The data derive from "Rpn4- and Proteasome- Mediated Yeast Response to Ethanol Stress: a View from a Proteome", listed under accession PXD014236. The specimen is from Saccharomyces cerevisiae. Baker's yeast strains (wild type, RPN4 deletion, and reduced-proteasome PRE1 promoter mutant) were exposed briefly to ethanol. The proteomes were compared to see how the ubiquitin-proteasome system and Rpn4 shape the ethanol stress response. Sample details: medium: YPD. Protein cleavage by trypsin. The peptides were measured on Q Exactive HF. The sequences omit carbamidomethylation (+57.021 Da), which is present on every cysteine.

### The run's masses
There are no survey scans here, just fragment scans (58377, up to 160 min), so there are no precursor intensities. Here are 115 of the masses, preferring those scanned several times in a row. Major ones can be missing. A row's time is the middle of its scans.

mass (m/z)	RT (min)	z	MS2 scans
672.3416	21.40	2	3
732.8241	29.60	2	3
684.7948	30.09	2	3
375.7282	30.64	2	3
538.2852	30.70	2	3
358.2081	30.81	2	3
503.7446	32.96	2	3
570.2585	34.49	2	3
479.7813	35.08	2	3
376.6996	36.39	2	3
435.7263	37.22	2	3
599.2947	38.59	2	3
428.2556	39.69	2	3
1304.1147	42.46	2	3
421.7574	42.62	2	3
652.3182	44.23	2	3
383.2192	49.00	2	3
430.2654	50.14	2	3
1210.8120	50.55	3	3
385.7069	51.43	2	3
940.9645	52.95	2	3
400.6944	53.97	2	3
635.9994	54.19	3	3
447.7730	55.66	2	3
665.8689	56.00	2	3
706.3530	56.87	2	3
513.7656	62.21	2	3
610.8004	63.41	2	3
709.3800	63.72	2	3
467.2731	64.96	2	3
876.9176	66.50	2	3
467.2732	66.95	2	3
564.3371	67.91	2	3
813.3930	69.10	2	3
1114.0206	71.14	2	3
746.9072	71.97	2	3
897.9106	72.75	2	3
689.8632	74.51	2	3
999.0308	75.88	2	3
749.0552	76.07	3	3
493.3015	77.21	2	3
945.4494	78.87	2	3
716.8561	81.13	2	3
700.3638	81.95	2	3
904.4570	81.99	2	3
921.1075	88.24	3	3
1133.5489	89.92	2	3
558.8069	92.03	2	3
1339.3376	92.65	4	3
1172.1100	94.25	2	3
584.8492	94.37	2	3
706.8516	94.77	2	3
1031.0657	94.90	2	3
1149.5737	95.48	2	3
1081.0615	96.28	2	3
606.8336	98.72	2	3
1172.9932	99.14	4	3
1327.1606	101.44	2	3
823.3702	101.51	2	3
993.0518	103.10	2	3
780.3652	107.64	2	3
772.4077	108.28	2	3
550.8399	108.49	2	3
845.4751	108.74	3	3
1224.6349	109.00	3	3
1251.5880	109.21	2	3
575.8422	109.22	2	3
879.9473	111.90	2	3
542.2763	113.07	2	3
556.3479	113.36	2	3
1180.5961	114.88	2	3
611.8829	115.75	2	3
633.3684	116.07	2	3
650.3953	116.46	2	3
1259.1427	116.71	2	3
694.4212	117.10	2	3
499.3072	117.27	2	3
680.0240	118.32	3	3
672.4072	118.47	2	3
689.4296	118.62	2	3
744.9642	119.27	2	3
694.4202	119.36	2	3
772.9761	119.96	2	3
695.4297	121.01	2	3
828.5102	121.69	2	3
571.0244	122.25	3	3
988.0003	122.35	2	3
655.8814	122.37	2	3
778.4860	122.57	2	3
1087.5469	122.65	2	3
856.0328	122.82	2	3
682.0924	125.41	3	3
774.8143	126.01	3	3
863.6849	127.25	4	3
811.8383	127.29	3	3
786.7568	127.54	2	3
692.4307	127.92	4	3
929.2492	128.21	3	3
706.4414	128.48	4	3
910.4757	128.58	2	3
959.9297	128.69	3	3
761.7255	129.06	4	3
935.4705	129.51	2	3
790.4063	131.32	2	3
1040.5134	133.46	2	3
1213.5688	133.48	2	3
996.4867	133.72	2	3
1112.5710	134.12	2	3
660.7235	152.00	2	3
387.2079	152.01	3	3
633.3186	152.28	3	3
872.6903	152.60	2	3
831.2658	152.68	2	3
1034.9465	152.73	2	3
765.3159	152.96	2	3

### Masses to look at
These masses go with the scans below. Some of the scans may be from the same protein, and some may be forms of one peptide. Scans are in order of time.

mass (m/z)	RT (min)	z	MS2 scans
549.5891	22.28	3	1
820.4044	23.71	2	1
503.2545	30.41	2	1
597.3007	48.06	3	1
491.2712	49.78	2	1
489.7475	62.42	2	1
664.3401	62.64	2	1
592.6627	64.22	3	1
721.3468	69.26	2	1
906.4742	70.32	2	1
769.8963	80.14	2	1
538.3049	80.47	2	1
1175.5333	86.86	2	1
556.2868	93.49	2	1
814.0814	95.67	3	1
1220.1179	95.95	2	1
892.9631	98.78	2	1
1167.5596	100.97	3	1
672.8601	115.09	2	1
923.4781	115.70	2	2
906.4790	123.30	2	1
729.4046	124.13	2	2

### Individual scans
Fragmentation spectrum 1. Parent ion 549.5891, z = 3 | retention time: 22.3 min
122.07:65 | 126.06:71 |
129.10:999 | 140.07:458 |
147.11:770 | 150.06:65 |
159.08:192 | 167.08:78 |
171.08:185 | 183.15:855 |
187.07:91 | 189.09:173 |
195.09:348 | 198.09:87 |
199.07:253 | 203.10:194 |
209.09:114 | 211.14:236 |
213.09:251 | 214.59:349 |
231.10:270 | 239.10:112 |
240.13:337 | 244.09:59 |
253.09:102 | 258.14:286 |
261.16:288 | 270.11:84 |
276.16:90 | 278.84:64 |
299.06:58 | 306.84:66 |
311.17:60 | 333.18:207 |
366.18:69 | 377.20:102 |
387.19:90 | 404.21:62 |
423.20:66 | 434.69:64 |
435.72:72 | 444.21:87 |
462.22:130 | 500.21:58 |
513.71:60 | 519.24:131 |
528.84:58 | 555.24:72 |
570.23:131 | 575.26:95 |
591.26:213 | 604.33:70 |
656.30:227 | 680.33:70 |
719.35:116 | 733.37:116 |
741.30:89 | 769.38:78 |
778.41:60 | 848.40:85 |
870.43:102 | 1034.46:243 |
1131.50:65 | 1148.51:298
What each peak is: 147.11 [y1 +K], 276.16 [y2 +E], 333.18 [y3 +G], 462.22 [y4 +E], 591.26 [y5 +E], 719.35 [y6 +K], 848.40 [y7 +E], 1034.46 [y9 +GE], 1148.51 [y10 +N], 159.08 [b2 +AS], 129.10 [y1-18], 258.14 [y2-18], 444.21 [y4-18], 270.11 [b3-18], 387.19 [EEK internal]
Top hit: ASEPINGEEKEEGEK at M+1 - secure

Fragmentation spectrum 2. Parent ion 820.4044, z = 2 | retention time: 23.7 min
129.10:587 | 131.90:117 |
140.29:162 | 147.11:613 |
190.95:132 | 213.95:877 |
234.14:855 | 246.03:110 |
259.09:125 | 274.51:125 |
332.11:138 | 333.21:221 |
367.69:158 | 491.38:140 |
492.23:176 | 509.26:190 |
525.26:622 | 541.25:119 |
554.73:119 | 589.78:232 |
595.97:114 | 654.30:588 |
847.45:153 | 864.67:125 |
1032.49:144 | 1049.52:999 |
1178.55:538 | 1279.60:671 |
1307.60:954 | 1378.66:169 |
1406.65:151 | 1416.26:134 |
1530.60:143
What each peak is: 147.11 [y1 +K], 234.14 [y2 +S], 333.21 [y3 +V], 509.26 [b5], 367.69 [b7^2 +PQ], 847.45 [b8 +I], 1049.52 [b10 +SD], 525.26 [b10^2], 1178.55 [b11 +E], 589.78 [b11^2], 1307.60 [b12 +E], 654.30 [b12^2], 1406.65 [b13 +V], 129.10 [y1-18], 492.23 [b5-17], 1032.49 [b10-17], 1279.60 [a12], 259.09 [EE internal], 332.11 [SDE internal]
Top hit: TGGHRPQISDEEVSK - uncertain; or TGGHRPQLSDEEVSK - uncertain
I/L variants: identical fragment masses.

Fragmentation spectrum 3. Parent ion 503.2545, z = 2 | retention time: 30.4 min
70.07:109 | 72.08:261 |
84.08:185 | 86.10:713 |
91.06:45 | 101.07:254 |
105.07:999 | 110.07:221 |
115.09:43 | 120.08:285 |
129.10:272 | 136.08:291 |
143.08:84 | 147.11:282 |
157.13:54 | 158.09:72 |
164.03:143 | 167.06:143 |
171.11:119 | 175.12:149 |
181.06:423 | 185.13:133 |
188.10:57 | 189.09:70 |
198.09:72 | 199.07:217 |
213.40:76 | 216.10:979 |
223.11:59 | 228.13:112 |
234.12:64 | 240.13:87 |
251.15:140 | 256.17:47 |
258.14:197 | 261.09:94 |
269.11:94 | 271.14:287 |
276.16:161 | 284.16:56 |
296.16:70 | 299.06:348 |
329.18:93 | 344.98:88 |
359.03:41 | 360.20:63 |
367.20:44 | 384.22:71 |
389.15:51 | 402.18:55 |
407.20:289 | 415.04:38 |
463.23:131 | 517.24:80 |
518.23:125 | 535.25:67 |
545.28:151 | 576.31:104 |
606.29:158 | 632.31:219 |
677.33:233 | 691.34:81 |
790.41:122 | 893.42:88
What each peak is: 147.11 [y1 +K], 276.16 [y2 +E], 407.20 [y3 +M], 535.25 [y4 +Q], 606.29 [y5 +A], 677.33 [y6 +A], 790.41 [y7 +L], 216.10 [b2 +SQ], 329.18 [b3 +L], 129.10 [y1-18], 258.14 [y2-18], 517.24 [y4-18], 518.23 [y4-17], 198.09 [b2-18], 199.07 [b2-17], 188.10 [a2], 256.17 [LAA internal], 271.14 [AAQ internal], 384.22 [QLAA internal], 389.15 [QME internal], 402.18 [AAQM internal], 84.08 [K-17 immonium], 86.10 [L/I immonium], 101.07 [Q immonium]
Top hit: SQLAAQMEK - secure

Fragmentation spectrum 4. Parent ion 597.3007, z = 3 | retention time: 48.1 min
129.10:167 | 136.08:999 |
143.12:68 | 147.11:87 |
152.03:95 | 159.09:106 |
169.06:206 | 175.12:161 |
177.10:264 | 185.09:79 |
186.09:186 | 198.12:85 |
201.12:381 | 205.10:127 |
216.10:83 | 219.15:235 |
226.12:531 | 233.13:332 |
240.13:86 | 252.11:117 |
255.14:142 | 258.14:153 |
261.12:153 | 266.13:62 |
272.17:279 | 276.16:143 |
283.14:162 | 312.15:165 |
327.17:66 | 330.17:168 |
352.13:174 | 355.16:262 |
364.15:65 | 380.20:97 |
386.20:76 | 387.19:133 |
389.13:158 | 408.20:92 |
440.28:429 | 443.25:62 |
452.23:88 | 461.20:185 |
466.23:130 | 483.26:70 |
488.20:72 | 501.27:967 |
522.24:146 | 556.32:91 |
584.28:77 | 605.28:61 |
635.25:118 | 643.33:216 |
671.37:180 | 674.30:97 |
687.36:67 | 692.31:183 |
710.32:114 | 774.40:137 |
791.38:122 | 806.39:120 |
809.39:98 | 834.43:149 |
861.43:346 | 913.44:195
What each peak is: 147.11 [y1 +K], 276.16 [y2 +E], 501.27 [y4 +PQ], 671.37 [y6 +GL], 834.43 [y7 +Y], 408.20 [b4], 522.24 [b5 +N], 710.32 [b7 +TS], 809.39 [b8 +V], 129.10 [y1-18], 258.14 [y2-18], 386.20 [y3-18], 387.19 [y3-17], 483.26 [y4-18], 605.28 [b6-18], 692.31 [b7-18], 791.38 [b8-18], 380.20 [a4], 355.16 [PQE internal], 136.08 [Y immonium]
Top hit: AAQHNTSVFYGLPQEK - secure

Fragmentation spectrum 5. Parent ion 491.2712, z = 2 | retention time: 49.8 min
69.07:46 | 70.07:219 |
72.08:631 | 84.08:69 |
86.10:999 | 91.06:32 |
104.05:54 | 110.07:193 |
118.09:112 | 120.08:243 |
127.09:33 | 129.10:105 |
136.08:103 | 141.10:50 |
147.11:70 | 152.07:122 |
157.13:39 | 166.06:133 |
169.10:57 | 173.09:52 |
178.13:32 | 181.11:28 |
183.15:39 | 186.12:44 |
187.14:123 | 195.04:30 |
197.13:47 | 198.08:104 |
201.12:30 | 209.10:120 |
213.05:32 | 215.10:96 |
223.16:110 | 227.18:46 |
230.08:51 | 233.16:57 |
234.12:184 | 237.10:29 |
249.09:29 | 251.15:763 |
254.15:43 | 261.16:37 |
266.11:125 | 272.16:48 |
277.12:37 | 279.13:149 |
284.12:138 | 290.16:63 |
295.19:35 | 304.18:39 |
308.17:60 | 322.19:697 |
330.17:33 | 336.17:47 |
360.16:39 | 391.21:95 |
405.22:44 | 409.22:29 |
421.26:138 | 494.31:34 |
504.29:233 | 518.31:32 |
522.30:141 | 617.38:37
What each peak is: 118.09 [y1 +V], 251.15 [b2 +LH], 322.19 [b3 +A], 421.26 [b4 +V], 522.30 [b5 +T], 215.10 [y2-17], 304.18 [b3-18], 504.29 [b5-18], 617.38 [b6-18], 223.16 [a2], 494.31 [a5], 181.11 [HA-28 internal], 201.12 [VT internal], 209.10 [HA internal], 230.08 [DN internal], 254.15 [AVT-18 internal], 272.16 [AVT internal], 308.17 [HAV internal], 330.17 [TID internal], 409.22 [HAVT internal], 72.08 [V immonium], 86.10 [L/I immonium], 110.07 [H immonium]
Top hit: LHAVTIDNV - probable

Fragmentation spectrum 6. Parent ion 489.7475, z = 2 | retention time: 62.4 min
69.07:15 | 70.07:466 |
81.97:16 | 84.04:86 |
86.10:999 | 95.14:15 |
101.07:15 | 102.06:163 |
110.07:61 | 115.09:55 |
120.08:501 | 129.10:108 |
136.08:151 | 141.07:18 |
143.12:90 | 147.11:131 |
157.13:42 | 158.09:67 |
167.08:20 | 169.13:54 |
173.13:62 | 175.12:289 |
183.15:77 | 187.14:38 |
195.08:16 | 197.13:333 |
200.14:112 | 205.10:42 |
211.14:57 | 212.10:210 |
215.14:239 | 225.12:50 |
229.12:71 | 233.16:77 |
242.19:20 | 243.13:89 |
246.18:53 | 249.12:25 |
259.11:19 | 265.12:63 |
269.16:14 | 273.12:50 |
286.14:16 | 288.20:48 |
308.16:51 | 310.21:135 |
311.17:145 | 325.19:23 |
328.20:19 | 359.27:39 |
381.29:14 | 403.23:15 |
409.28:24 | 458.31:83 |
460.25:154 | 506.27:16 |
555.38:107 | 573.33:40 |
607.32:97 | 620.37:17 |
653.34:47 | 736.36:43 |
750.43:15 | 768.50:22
What each peak is: 175.12 [y1 +R], 403.23 [y3 +LD], 460.25 [y4 +G], 607.32 [y5 +F], 736.36 [y6 +E], 243.13 [b2 +EL], 158.09 [y1-17], 273.12 [y2-17], 225.12 [b2-18], 102.06 [a1], 215.14 [a2], 205.10 [FG internal], 229.12 [LD internal], 286.14 [GLD internal], 84.04 [E-18 immonium], 86.10 [L/I immonium], 120.08 [F immonium]
Top hit: ELEFGLDR - secure

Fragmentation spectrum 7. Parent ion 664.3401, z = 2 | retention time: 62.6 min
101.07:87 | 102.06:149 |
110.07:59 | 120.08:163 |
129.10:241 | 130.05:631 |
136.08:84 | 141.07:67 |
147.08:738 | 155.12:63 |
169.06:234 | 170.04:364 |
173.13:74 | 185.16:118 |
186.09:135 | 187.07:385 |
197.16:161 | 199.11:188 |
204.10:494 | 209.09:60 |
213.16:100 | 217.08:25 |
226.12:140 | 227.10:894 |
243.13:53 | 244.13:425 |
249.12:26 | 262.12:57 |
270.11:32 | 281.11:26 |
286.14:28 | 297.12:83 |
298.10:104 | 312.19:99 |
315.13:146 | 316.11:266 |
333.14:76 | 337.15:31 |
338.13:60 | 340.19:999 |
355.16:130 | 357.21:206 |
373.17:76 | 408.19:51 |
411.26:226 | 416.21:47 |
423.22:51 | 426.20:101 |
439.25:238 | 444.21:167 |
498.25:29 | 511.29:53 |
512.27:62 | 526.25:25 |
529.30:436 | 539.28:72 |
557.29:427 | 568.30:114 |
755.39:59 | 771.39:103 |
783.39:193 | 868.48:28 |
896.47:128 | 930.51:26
What each peak is: 147.08 [y1 +Q], 204.10 [y2 +G], 333.14 [y3 +E], 771.39 [y7], 244.13 [b2 +KD], 373.17 [b3 +E], 444.21 [b4 +A], 557.29 [b5 +I], 783.39 [b7 +PE], 896.47 [b8 +L], 130.05 [y1-17], 186.09 [y2-18], 187.07 [y2-17], 315.13 [y3-18], 316.11 [y3-17], 226.12 [b2-18], 227.10 [b2-17], 355.16 [b3-18], 426.20 [b4-18], 539.28 [b5-18], 416.21 [a4], 529.30 [a5], 755.39 [a7], 868.48 [a8], 185.16 [LV-28 internal], 213.16 [LV internal], 243.13 [EL internal], 286.14 [VEG internal], 340.19 [IPE internal], 439.25 [PELV internal], 568.30 [PELVE internal], 101.07 [Q immonium], 102.06 [E immonium]
Top hit: KDEAIPELVEGQ - secure

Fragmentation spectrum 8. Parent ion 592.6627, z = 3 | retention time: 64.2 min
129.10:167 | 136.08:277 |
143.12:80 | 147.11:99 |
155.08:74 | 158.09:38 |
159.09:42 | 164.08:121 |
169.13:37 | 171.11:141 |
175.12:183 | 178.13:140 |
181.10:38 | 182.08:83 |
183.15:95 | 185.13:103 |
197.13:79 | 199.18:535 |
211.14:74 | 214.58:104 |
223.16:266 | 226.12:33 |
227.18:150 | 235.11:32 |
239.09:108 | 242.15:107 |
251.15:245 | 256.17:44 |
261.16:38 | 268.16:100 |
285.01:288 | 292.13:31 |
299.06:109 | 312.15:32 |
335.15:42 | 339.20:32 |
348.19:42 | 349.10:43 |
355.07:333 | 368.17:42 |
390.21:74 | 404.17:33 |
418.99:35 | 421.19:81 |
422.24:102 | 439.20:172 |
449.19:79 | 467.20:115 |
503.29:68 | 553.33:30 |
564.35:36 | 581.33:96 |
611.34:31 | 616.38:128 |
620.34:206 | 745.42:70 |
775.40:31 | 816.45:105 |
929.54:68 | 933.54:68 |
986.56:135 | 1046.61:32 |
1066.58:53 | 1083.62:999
What each peak is: 175.12 [y1 +R], 390.21 [y3 +SQ], 503.29 [y4 +I], 616.38 [y5 +L], 745.42 [y6 +E], 816.45 [y7 +A], 929.54 [y8 +L], 986.56 [y9 +G], 1083.62 [y10 +P], 775.40 [y15^2], 227.18 [b2 +LL], 158.09 [y1-17], 1066.58 [y10-17], 199.18 [a2], 242.15 [LAG internal], 268.16 [PGL internal], 339.20 [PGLA internal], 581.33 [PGLAEL internal]
Top hit: LLAGNSHPGLAELISQR - secure

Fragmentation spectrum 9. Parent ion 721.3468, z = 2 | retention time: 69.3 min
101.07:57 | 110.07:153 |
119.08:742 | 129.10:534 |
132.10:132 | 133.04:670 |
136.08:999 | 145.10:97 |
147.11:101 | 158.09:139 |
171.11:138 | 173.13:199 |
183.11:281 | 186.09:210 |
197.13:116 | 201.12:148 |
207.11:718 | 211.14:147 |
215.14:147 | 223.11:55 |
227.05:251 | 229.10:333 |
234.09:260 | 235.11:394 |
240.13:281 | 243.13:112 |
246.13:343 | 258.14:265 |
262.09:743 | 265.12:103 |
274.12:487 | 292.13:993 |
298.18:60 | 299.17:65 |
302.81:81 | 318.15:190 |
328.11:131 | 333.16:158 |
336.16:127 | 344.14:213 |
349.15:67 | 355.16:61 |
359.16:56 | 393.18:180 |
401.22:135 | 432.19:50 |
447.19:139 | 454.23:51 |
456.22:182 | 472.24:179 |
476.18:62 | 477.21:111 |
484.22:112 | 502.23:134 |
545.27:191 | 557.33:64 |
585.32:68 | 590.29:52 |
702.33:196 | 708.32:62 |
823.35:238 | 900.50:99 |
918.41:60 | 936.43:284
What each peak is: 132.10 [y1 +L], 292.13 [y2 +C], 393.18 [y3 +T], 235.11 [b2 +AY], 336.16 [b3 +T], 708.32 [b6 +EKD], 823.35 [b7 +D], 936.43 [b8 +L], 274.12 [y2-18], 318.15 [b3-18], 447.19 [b4-18], 918.41 [b8-18], 207.11 [a2], 344.14 [DDL internal], 359.16 [KDD internal], 472.24 [KDDL internal], 133.04 [C(cam) immonium], 136.08 [Y immonium]
Top hit: AYTEKDDLITCL - secure

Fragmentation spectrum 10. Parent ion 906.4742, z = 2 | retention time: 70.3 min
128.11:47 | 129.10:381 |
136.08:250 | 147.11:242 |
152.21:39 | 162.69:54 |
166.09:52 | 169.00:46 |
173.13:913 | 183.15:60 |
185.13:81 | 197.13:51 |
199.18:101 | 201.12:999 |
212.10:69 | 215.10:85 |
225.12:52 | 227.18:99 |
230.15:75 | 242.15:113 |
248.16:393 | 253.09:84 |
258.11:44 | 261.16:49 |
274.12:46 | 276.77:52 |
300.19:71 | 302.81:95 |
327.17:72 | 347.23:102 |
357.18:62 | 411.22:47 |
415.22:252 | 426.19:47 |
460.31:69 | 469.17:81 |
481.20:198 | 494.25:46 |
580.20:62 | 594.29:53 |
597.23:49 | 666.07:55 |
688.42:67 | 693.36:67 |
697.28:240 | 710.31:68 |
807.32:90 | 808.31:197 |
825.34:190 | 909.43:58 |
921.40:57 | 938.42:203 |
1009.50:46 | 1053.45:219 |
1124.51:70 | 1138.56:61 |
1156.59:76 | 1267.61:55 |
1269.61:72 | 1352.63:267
What each peak is: 147.11 [y1 +K], 248.16 [y2 +T], 347.23 [y3 +V], 460.31 [y4 +I], 688.42 [y6 +LD], 1156.59 [y10], 201.12 [b2 +SL], 300.19 [b3 +V], 415.22 [b4 +D], 1009.50 [b9], 1124.51 [b10 +D], 1352.63 [b12 +LD], 129.10 [y1-18], 230.15 [y2-18], 1138.56 [y10-18], 1267.61 [y11-17], 173.13 [a2], 215.10 [VD internal], 242.15 [LQ internal], 253.09 [HD internal], 357.18 [DLQ internal], 469.17 [SEHD internal], 481.20 [HDLD internal]
Top hit: SLVDLQSEHDLDIVTK - secure

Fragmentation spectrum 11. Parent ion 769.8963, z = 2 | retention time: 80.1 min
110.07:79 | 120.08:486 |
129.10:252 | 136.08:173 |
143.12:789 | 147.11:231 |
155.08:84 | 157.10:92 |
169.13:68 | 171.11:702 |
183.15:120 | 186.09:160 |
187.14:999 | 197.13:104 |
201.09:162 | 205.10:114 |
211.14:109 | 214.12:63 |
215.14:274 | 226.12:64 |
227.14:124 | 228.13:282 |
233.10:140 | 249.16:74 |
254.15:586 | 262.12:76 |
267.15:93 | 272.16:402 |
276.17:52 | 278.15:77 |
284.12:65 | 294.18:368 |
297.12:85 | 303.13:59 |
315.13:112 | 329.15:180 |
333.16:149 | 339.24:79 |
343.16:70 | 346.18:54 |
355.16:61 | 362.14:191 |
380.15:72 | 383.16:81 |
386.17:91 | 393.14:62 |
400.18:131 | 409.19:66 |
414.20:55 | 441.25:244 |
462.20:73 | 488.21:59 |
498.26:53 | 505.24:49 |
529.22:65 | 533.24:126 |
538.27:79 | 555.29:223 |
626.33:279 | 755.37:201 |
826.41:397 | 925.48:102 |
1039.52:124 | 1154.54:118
What each peak is: 147.11 [y1 +K], 294.18 [y2 +F], 441.25 [y3 +F], 555.29 [y4 +N], 626.33 [y5 +A], 755.37 [y6 +E], 826.41 [y7 +A], 925.48 [y8 +V], 1039.52 [y9 +N], 1154.54 [y10 +D], 171.11 [b2 +AV], 272.16 [b3 +T], 129.10 [y1-18], 276.17 [y2-18], 538.27 [y4-17], 254.15 [b3-18], 143.12 [a2], 186.09 [AN internal], 187.14 [TI-28 internal], 197.13 [TI-18 internal], 201.09 [AE internal], 214.12 [NV internal], 215.14 [TI internal], 262.12 [NF internal], 297.12 [EAN-18 internal], 315.13 [EAN internal], 329.15 [DNV internal], 333.16 [ANF internal], 343.16 [IDN internal], 386.17 [AEAN internal], 400.18 [DNVA internal], 409.19 [NFF internal], 414.20 [NVAE internal], 462.20 [EANF internal], 120.08 [F immonium]
Top hit: AVTIDNVAEANFFK - secure

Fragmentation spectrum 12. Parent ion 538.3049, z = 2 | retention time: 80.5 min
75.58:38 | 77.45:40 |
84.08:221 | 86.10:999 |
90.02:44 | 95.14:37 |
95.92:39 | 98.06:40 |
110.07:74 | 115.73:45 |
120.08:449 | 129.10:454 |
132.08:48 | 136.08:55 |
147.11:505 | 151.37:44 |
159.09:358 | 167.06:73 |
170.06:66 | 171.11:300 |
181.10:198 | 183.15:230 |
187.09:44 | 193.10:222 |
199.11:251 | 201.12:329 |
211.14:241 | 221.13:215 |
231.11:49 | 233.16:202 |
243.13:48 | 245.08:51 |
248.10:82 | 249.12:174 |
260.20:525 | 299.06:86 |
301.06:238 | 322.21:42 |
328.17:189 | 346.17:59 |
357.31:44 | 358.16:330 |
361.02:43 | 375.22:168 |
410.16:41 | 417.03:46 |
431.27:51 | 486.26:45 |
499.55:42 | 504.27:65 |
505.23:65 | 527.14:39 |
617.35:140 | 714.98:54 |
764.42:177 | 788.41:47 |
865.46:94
What each peak is: 147.11 [y1 +K], 260.20 [y2 +L], 375.22 [y3 +D], 504.27 [y4 +E], 617.35 [y5 +L], 764.42 [y6 +F], 865.46 [y7 +T], 211.14 [b2 +LP], 129.10 [y1-18], 486.26 [y4-18], 183.15 [a2], 171.11 [PT-28 internal], 181.10 [PT-18 internal], 199.11 [PT internal], 221.13 [TF-28 internal], 231.11 [TF-18 internal], 243.13 [LE internal], 245.08 [ED internal], 249.12 [TF internal], 328.17 [PTF-18 internal], 346.17 [PTF internal], 358.16 [LED internal], 505.23 [FLED internal], 84.08 [K-17 immonium], 86.10 [L/I immonium], 120.08 [F immonium]
Top hit: LPTFLEDLK - secure

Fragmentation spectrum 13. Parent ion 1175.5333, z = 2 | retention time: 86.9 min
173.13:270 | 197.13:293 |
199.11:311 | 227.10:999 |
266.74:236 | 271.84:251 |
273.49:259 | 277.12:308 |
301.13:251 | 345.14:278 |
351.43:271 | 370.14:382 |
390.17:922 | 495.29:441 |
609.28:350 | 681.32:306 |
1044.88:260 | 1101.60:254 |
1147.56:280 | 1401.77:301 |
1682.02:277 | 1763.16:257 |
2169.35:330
What each peak is: nothing assigned
Top hit: unidentified

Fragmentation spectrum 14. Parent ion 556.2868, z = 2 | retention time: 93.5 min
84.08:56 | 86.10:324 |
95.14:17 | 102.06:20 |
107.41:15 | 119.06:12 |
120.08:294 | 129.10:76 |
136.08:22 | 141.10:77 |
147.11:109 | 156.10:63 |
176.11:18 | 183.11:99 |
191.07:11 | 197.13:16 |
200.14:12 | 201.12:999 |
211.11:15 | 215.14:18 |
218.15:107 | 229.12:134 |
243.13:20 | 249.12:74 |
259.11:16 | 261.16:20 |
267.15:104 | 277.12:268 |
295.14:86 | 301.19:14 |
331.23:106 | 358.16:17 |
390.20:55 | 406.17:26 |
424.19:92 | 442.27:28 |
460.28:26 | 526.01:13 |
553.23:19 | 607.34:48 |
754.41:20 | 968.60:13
What each peak is: 147.11 [y1 +K], 218.15 [y2 +A], 331.23 [y3 +L], 460.28 [y4 +E], 607.34 [y5 +F], 754.41 [y6 +F], 229.12 [b2 +DL], 358.16 [b3 +E], 129.10 [y1-18], 200.14 [y2-18], 442.27 [y4-18], 211.11 [b2-18], 201.12 [a2], 215.14 [LE-28 internal], 243.13 [LE internal], 249.12 [EF-28 internal], 259.11 [EF-18 internal], 267.15 [FF-28 internal], 277.12 [EF internal], 295.14 [FF internal], 390.20 [LEF internal], 406.17 [EFF-18 internal], 424.19 [EFF internal], 553.23 [EFFE internal], 84.08 [K-17 immonium], 86.10 [L/I immonium], 102.06 [E immonium], 120.08 [F immonium]
Top hit: DLEFFELAK - secure

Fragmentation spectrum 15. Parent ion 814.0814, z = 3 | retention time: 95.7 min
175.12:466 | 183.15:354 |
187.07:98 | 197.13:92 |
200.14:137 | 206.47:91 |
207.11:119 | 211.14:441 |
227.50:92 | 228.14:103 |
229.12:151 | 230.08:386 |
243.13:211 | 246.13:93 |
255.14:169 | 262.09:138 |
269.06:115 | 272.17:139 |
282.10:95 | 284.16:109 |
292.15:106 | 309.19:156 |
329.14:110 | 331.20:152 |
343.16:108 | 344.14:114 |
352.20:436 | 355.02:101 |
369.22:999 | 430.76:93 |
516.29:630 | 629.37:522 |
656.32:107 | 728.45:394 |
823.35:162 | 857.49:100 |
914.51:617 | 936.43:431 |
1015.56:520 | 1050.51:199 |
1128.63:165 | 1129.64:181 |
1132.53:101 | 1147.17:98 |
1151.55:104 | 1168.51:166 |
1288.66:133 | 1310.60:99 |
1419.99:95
What each peak is: 175.12 [y1 +R], 272.17 [y2 +P], 369.22 [y3 +P], 516.29 [y4 +F], 629.37 [y5 +I], 728.45 [y6 +V], 857.49 [y7 +E], 914.51 [y8 +G], 1015.56 [y9 +T], 1128.63 [y10 +L], 1288.66 [y11 +C], 823.35 [b7], 936.43 [b8 +L], 1310.60 [b11 +ITC], 255.14 [y2-17], 352.20 [y3-17], 207.11 [a2], 187.07 [GE internal], 229.12 [DL internal], 262.09 [TC internal], 344.14 [DDL internal], 1129.64 [y10 iso1]
Top hit: AYTEKDDLITCLTGEVIFPPR at M+2 - secure

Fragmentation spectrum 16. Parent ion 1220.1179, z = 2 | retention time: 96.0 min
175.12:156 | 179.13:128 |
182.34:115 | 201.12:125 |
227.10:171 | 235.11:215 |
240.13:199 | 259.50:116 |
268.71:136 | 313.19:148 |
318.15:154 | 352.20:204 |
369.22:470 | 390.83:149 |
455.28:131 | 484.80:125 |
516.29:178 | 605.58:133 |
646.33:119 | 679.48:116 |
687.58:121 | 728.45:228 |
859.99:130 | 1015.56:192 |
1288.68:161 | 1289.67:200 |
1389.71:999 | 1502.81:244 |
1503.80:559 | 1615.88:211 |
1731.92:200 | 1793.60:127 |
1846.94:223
What each peak is: 175.12 [y1 +R], 369.22 [y3 +PP], 516.29 [y4 +F], 728.45 [y6 +VI], 1015.56 [y9 +TGE], 1288.68 [y11 +CL], 1389.71 [y12 +T], 1502.81 [y13 +I], 1615.88 [y14 +L], 235.11 [b2 +AY], 352.20 [y3-17], 318.15 [b3-18], 1289.67 [y11 iso1], 1503.80 [y13 iso1]
Top hit: AYTEKDDLITCLTGEVIFPPR at M+1 - secure

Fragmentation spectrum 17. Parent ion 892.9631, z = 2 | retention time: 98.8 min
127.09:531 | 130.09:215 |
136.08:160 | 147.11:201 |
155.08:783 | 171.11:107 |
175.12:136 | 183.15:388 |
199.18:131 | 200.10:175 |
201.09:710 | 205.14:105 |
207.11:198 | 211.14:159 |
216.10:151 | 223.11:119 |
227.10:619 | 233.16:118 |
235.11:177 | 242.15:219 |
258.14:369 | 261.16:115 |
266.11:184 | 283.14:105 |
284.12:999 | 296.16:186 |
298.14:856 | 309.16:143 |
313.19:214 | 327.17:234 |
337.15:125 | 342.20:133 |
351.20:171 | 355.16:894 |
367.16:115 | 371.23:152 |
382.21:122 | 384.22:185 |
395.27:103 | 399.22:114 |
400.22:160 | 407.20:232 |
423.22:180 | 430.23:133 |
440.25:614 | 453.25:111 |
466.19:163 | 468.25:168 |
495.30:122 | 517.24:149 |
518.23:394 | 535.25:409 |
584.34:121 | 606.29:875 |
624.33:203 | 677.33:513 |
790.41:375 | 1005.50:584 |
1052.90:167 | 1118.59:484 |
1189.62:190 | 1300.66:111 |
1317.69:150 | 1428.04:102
Compared with scan 3, this peptide measures about 779.42 Da heavier. The peaks in common include scan 3's y1, y3, y4, y5, y6 and y7.
What each peak is: 147.11 [y1 +K], 407.20 [y3 +ME], 535.25 [y4 +Q], 606.29 [y5 +A], 677.33 [y6 +A], 790.41 [y7 +L], 1005.50 [y9 +SQ], 1118.59 [y10 +L], 1189.62 [y11 +A], 1317.69 [y12 +Q], 155.08 [b2 +GP], 284.12 [b3 +E], 355.16 [b4 +A], 468.25 [b5 +I], 130.09 [y1-17], 258.14 [y2-18], 517.24 [y4-18], 518.23 [y4-17], 1300.66 [y12-17], 266.11 [b3-18], 337.15 [b4-18], 127.09 [a2], 327.17 [a4], 440.25 [a5], 200.10 [QA internal], 201.09 [EA internal], 216.10 [SQ internal], 227.10 [PE internal], 242.15 [IQ internal], 298.14 [PEA internal], 313.19 [AIQ internal], 384.22 [AIQA internal], 400.22 [QALS internal]
Top hit: GPEAIQALSQLAAQMEK - secure

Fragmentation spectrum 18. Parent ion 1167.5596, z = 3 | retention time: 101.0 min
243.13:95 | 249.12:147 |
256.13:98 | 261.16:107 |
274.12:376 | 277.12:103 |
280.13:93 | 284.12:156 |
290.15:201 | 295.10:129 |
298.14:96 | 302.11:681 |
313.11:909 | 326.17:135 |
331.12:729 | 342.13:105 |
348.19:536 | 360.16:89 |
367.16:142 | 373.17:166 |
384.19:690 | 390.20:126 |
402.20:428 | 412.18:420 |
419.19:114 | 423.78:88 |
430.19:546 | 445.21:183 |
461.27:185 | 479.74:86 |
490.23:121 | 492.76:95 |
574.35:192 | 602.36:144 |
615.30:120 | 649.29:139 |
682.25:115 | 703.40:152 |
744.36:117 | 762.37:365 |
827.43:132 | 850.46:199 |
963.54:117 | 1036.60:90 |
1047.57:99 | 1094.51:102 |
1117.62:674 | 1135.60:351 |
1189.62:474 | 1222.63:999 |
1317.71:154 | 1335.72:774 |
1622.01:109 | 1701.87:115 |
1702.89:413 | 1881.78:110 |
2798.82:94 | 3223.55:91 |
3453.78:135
What each peak is: nothing assigned
Top hit: not identified

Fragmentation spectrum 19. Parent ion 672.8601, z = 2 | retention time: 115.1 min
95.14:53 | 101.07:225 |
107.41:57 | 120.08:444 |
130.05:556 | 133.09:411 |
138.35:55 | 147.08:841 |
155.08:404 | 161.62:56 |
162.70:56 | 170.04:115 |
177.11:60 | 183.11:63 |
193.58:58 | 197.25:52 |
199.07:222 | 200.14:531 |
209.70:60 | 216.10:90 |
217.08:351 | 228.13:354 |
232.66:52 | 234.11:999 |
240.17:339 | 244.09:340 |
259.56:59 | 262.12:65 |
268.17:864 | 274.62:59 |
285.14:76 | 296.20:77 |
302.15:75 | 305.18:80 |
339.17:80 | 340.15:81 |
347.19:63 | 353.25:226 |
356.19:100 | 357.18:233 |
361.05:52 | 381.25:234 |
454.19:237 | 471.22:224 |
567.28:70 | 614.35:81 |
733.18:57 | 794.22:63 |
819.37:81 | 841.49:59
What each peak is: 147.08 [y1 +Q], 234.11 [y2 +S], 347.19 [y3 +I], 614.35 [y6 +PGI], 228.13 [b2 +NL], 356.19 [b3 +Q], 471.22 [b4 +D], 130.05 [y1-17], 216.10 [y2-18], 217.08 [y2-17], 339.17 [b3-17], 454.19 [b4-17], 567.28 [b5-17], 200.14 [a2], 155.08 [PG internal], 244.09 [QD internal], 268.17 [PGI internal], 302.15 [FPG internal], 357.18 [LQD internal], 381.25 [PGII internal], 101.07 [Q immonium], 120.08 [F immonium]
Top hit: NLQDLFPGIISQ - secure

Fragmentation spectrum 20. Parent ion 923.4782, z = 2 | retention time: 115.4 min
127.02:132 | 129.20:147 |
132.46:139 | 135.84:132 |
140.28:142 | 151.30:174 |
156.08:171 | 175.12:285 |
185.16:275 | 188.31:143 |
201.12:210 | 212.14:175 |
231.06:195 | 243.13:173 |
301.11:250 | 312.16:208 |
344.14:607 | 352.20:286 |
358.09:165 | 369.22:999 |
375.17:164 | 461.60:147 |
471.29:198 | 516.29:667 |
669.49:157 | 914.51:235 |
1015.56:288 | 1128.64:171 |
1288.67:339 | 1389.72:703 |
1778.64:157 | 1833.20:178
What each peak is: 175.12 [y1 +R], 369.22 [y3 +PP], 516.29 [y4 +F], 914.51 [y8], 1015.56 [y9 +T], 1128.64 [y10 +L], 1288.67 [y11 +C], 1389.72 [y12 +T], 231.06 [b2 +DD], 344.14 [b3 +L], 352.20 [y3-17], 375.17 [ITC internal]
Top hit: DDLITCLTGEVIFPPR - probable

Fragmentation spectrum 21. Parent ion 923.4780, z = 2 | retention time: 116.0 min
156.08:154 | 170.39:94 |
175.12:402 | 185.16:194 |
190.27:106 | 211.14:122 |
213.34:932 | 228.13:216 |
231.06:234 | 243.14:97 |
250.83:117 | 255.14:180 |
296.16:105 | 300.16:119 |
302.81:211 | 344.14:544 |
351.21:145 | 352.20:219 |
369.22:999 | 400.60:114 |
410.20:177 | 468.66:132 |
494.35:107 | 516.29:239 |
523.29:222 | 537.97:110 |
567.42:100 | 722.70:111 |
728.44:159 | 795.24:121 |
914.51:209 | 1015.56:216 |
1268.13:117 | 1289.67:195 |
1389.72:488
The same precursor as scan 20. Recurring here: that scan's b2, b3, y1, y3, y4, y8, y9 and y12.
What each peak is: 175.12 [y1 +R], 369.22 [y3 +PP], 516.29 [y4 +F], 728.44 [y6 +VI], 914.51 [y8 +GE], 1015.56 [y9 +T], 1389.72 [y12 +TCL], 231.06 [b2 +DD], 344.14 [b3 +L], 255.14 [y2-17], 351.21 [y3-18], 352.20 [y3-17]
Top hit: DDLITCLTGEVIFPPR - probable

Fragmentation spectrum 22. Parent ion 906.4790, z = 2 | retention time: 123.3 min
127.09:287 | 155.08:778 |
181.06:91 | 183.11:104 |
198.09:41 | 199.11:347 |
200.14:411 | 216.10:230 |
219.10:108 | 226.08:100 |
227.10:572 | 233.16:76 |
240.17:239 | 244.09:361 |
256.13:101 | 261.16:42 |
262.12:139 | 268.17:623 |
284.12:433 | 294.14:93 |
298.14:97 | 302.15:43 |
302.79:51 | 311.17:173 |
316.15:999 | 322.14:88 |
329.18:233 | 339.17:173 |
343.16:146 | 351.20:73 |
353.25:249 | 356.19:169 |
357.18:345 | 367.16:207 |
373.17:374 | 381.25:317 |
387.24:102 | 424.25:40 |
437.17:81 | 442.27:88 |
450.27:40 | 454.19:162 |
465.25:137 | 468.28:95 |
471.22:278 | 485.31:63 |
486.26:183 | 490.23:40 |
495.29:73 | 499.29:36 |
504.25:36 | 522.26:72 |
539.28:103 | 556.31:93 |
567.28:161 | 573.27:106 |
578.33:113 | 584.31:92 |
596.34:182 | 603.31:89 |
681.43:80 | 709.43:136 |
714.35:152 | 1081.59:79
Compared with scan 19, the neutral mass is about 467.24 Da heavier. Shared peaks include that scan's b3 and b4. Moved by the same mass: that scan's y6 to 1081.59 (y11 here).
What each peak is: 219.10 [y2 +EA], 316.15 [y3 +P], 373.17 [y4 +G], 486.26 [y5 +L], 1081.59 [y11], 356.19 [b3 +NLQ], 471.22 [b4 +D], 584.31 [b5 +L], 298.14 [y3-18], 339.17 [b3-17], 454.19 [b4-17], 567.28 [b5-17], 714.35 [b6-17], 200.14 [a2], 556.31 [a5], 268.17 [PGI internal], 284.12 [GPE internal], 302.15 [FPG internal], 311.17 [ISQ-18 internal], 329.18 [ISQ internal], 357.18 [LQD internal], 381.25 [PGII internal], 442.27 [IISQ internal], 468.28 [PGIIS internal], 504.25 [QDLF internal], 596.34 [PGIISQ internal]
Top hit: NLQDLFPGIISQLGPEA - secure

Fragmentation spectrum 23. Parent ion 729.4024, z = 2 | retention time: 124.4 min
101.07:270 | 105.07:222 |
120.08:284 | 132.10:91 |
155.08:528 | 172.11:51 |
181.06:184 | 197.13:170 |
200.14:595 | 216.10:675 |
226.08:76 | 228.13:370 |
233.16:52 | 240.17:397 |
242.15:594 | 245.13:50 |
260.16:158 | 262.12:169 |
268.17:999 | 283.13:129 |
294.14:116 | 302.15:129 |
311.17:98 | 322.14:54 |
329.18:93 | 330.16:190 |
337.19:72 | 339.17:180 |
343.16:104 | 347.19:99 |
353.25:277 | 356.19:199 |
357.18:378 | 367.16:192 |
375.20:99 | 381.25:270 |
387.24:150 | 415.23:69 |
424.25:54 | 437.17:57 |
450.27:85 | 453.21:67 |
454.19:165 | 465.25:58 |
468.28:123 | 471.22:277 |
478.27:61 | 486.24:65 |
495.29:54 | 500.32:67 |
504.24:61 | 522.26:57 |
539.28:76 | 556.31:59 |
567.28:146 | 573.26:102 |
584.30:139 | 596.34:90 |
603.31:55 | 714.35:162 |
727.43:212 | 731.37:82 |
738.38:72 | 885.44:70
Relative to scan 19, this peptide measures about 113.08 Da heavier. Recurring here: scan 19's b2, b3 and b4. Shifted by that mass: scan 19's y1 to 260.16 (y2 here), y2 to 347.19 (y3 here), y6 to 727.43 (y7 here).
What each peak is: 132.10 [y1 +L], 260.16 [y2 +Q], 347.19 [y3 +S], 727.43 [y7], 228.13 [b2 +NL], 356.19 [b3 +Q], 471.22 [b4 +D], 584.30 [b5 +L], 731.37 [b6 +F], 885.44 [b8 +PG], 242.15 [y2-18], 329.18 [y3-18], 330.16 [y3-17], 339.17 [b3-17], 453.21 [b4-18], 454.19 [b4-17], 567.28 [b5-17], 714.35 [b6-17], 200.14 [a2], 556.31 [a5], 268.17 [PGI internal], 302.15 [FPG internal], 357.18 [LQD internal], 381.25 [PGII internal], 415.23 [LFPG internal], 468.28 [PGIIS internal], 504.24 [QDLF internal], 596.34 [PGIISQ internal], 101.07 [Q immonium], 120.08 [F immonium]
Top hit: NLQDLFPGIISQL - secure

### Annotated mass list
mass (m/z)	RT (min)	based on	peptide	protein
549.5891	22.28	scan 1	ASEPINGEEKEEGEK at M+1	YCR016W
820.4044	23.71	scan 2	TGGHRPQISDEEVSK (I or L uncertain)	YLR361C-A
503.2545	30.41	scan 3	SQLAAQMEK	EGD1
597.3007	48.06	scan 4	AAQHNTSVFYGLPQEK	EGD1
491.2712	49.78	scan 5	LHAVTIDNV	EGD1
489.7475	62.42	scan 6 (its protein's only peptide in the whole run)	ELEFGLDR	SLT2 (rests on one peptide)
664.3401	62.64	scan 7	KDEAIPELVEGQ	EGD1
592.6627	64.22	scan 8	LLAGNSHPGLAELISQR	PRS2
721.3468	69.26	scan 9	AYTEKDDLITCL	NPC2
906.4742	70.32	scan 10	SLVDLQSEHDLDIVTK	NUP120
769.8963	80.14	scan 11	AVTIDNVAEANFFK	EGD1
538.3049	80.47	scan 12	LPTFLEDLK	NUP120
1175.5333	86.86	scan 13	unknown	-
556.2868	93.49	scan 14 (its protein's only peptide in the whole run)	DLEFFELAK	NNT1 (rests on one peptide)
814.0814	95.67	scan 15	AYTEKDDLITCLTGEVIFPPR at M+2	NPC2
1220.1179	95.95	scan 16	AYTEKDDLITCLTGEVIFPPR at M+1	NPC2
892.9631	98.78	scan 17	GPEAIQALSQLAAQMEK	EGD1
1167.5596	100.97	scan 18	unknown	-
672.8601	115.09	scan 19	NLQDLFPGIISQ	EGD1
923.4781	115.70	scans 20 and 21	DDLITCLTGEVIFPPR	NPC2
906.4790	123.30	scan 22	NLQDLFPGIISQLGPEA	EGD1
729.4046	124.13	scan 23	NLQDLFPGIISQL	EGD1

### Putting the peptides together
- Scans 3, 4, 5, 7, 11, 17, 19, 22 and 23: 9 peptides of Nascent polypeptide-associated complex subunit beta-1 (EGD1, Q02642). These scans cover residues 51-66, 82-127 and 139-150 of its 157 residues.
- Scans 9, 15, 16, 20 and 21: 3 peptides of Phosphatidylglycerol/phosphatidylinositol transfer protein (NPC2, Q12408). These scans cover residues 153-173 of its 173 residues.
- Scans 10 and 12: 2 peptides of Nucleoporin NUP120 (NUP120, P35729). These scans cover residues 385-400 and 790-798 of its 1037 residues.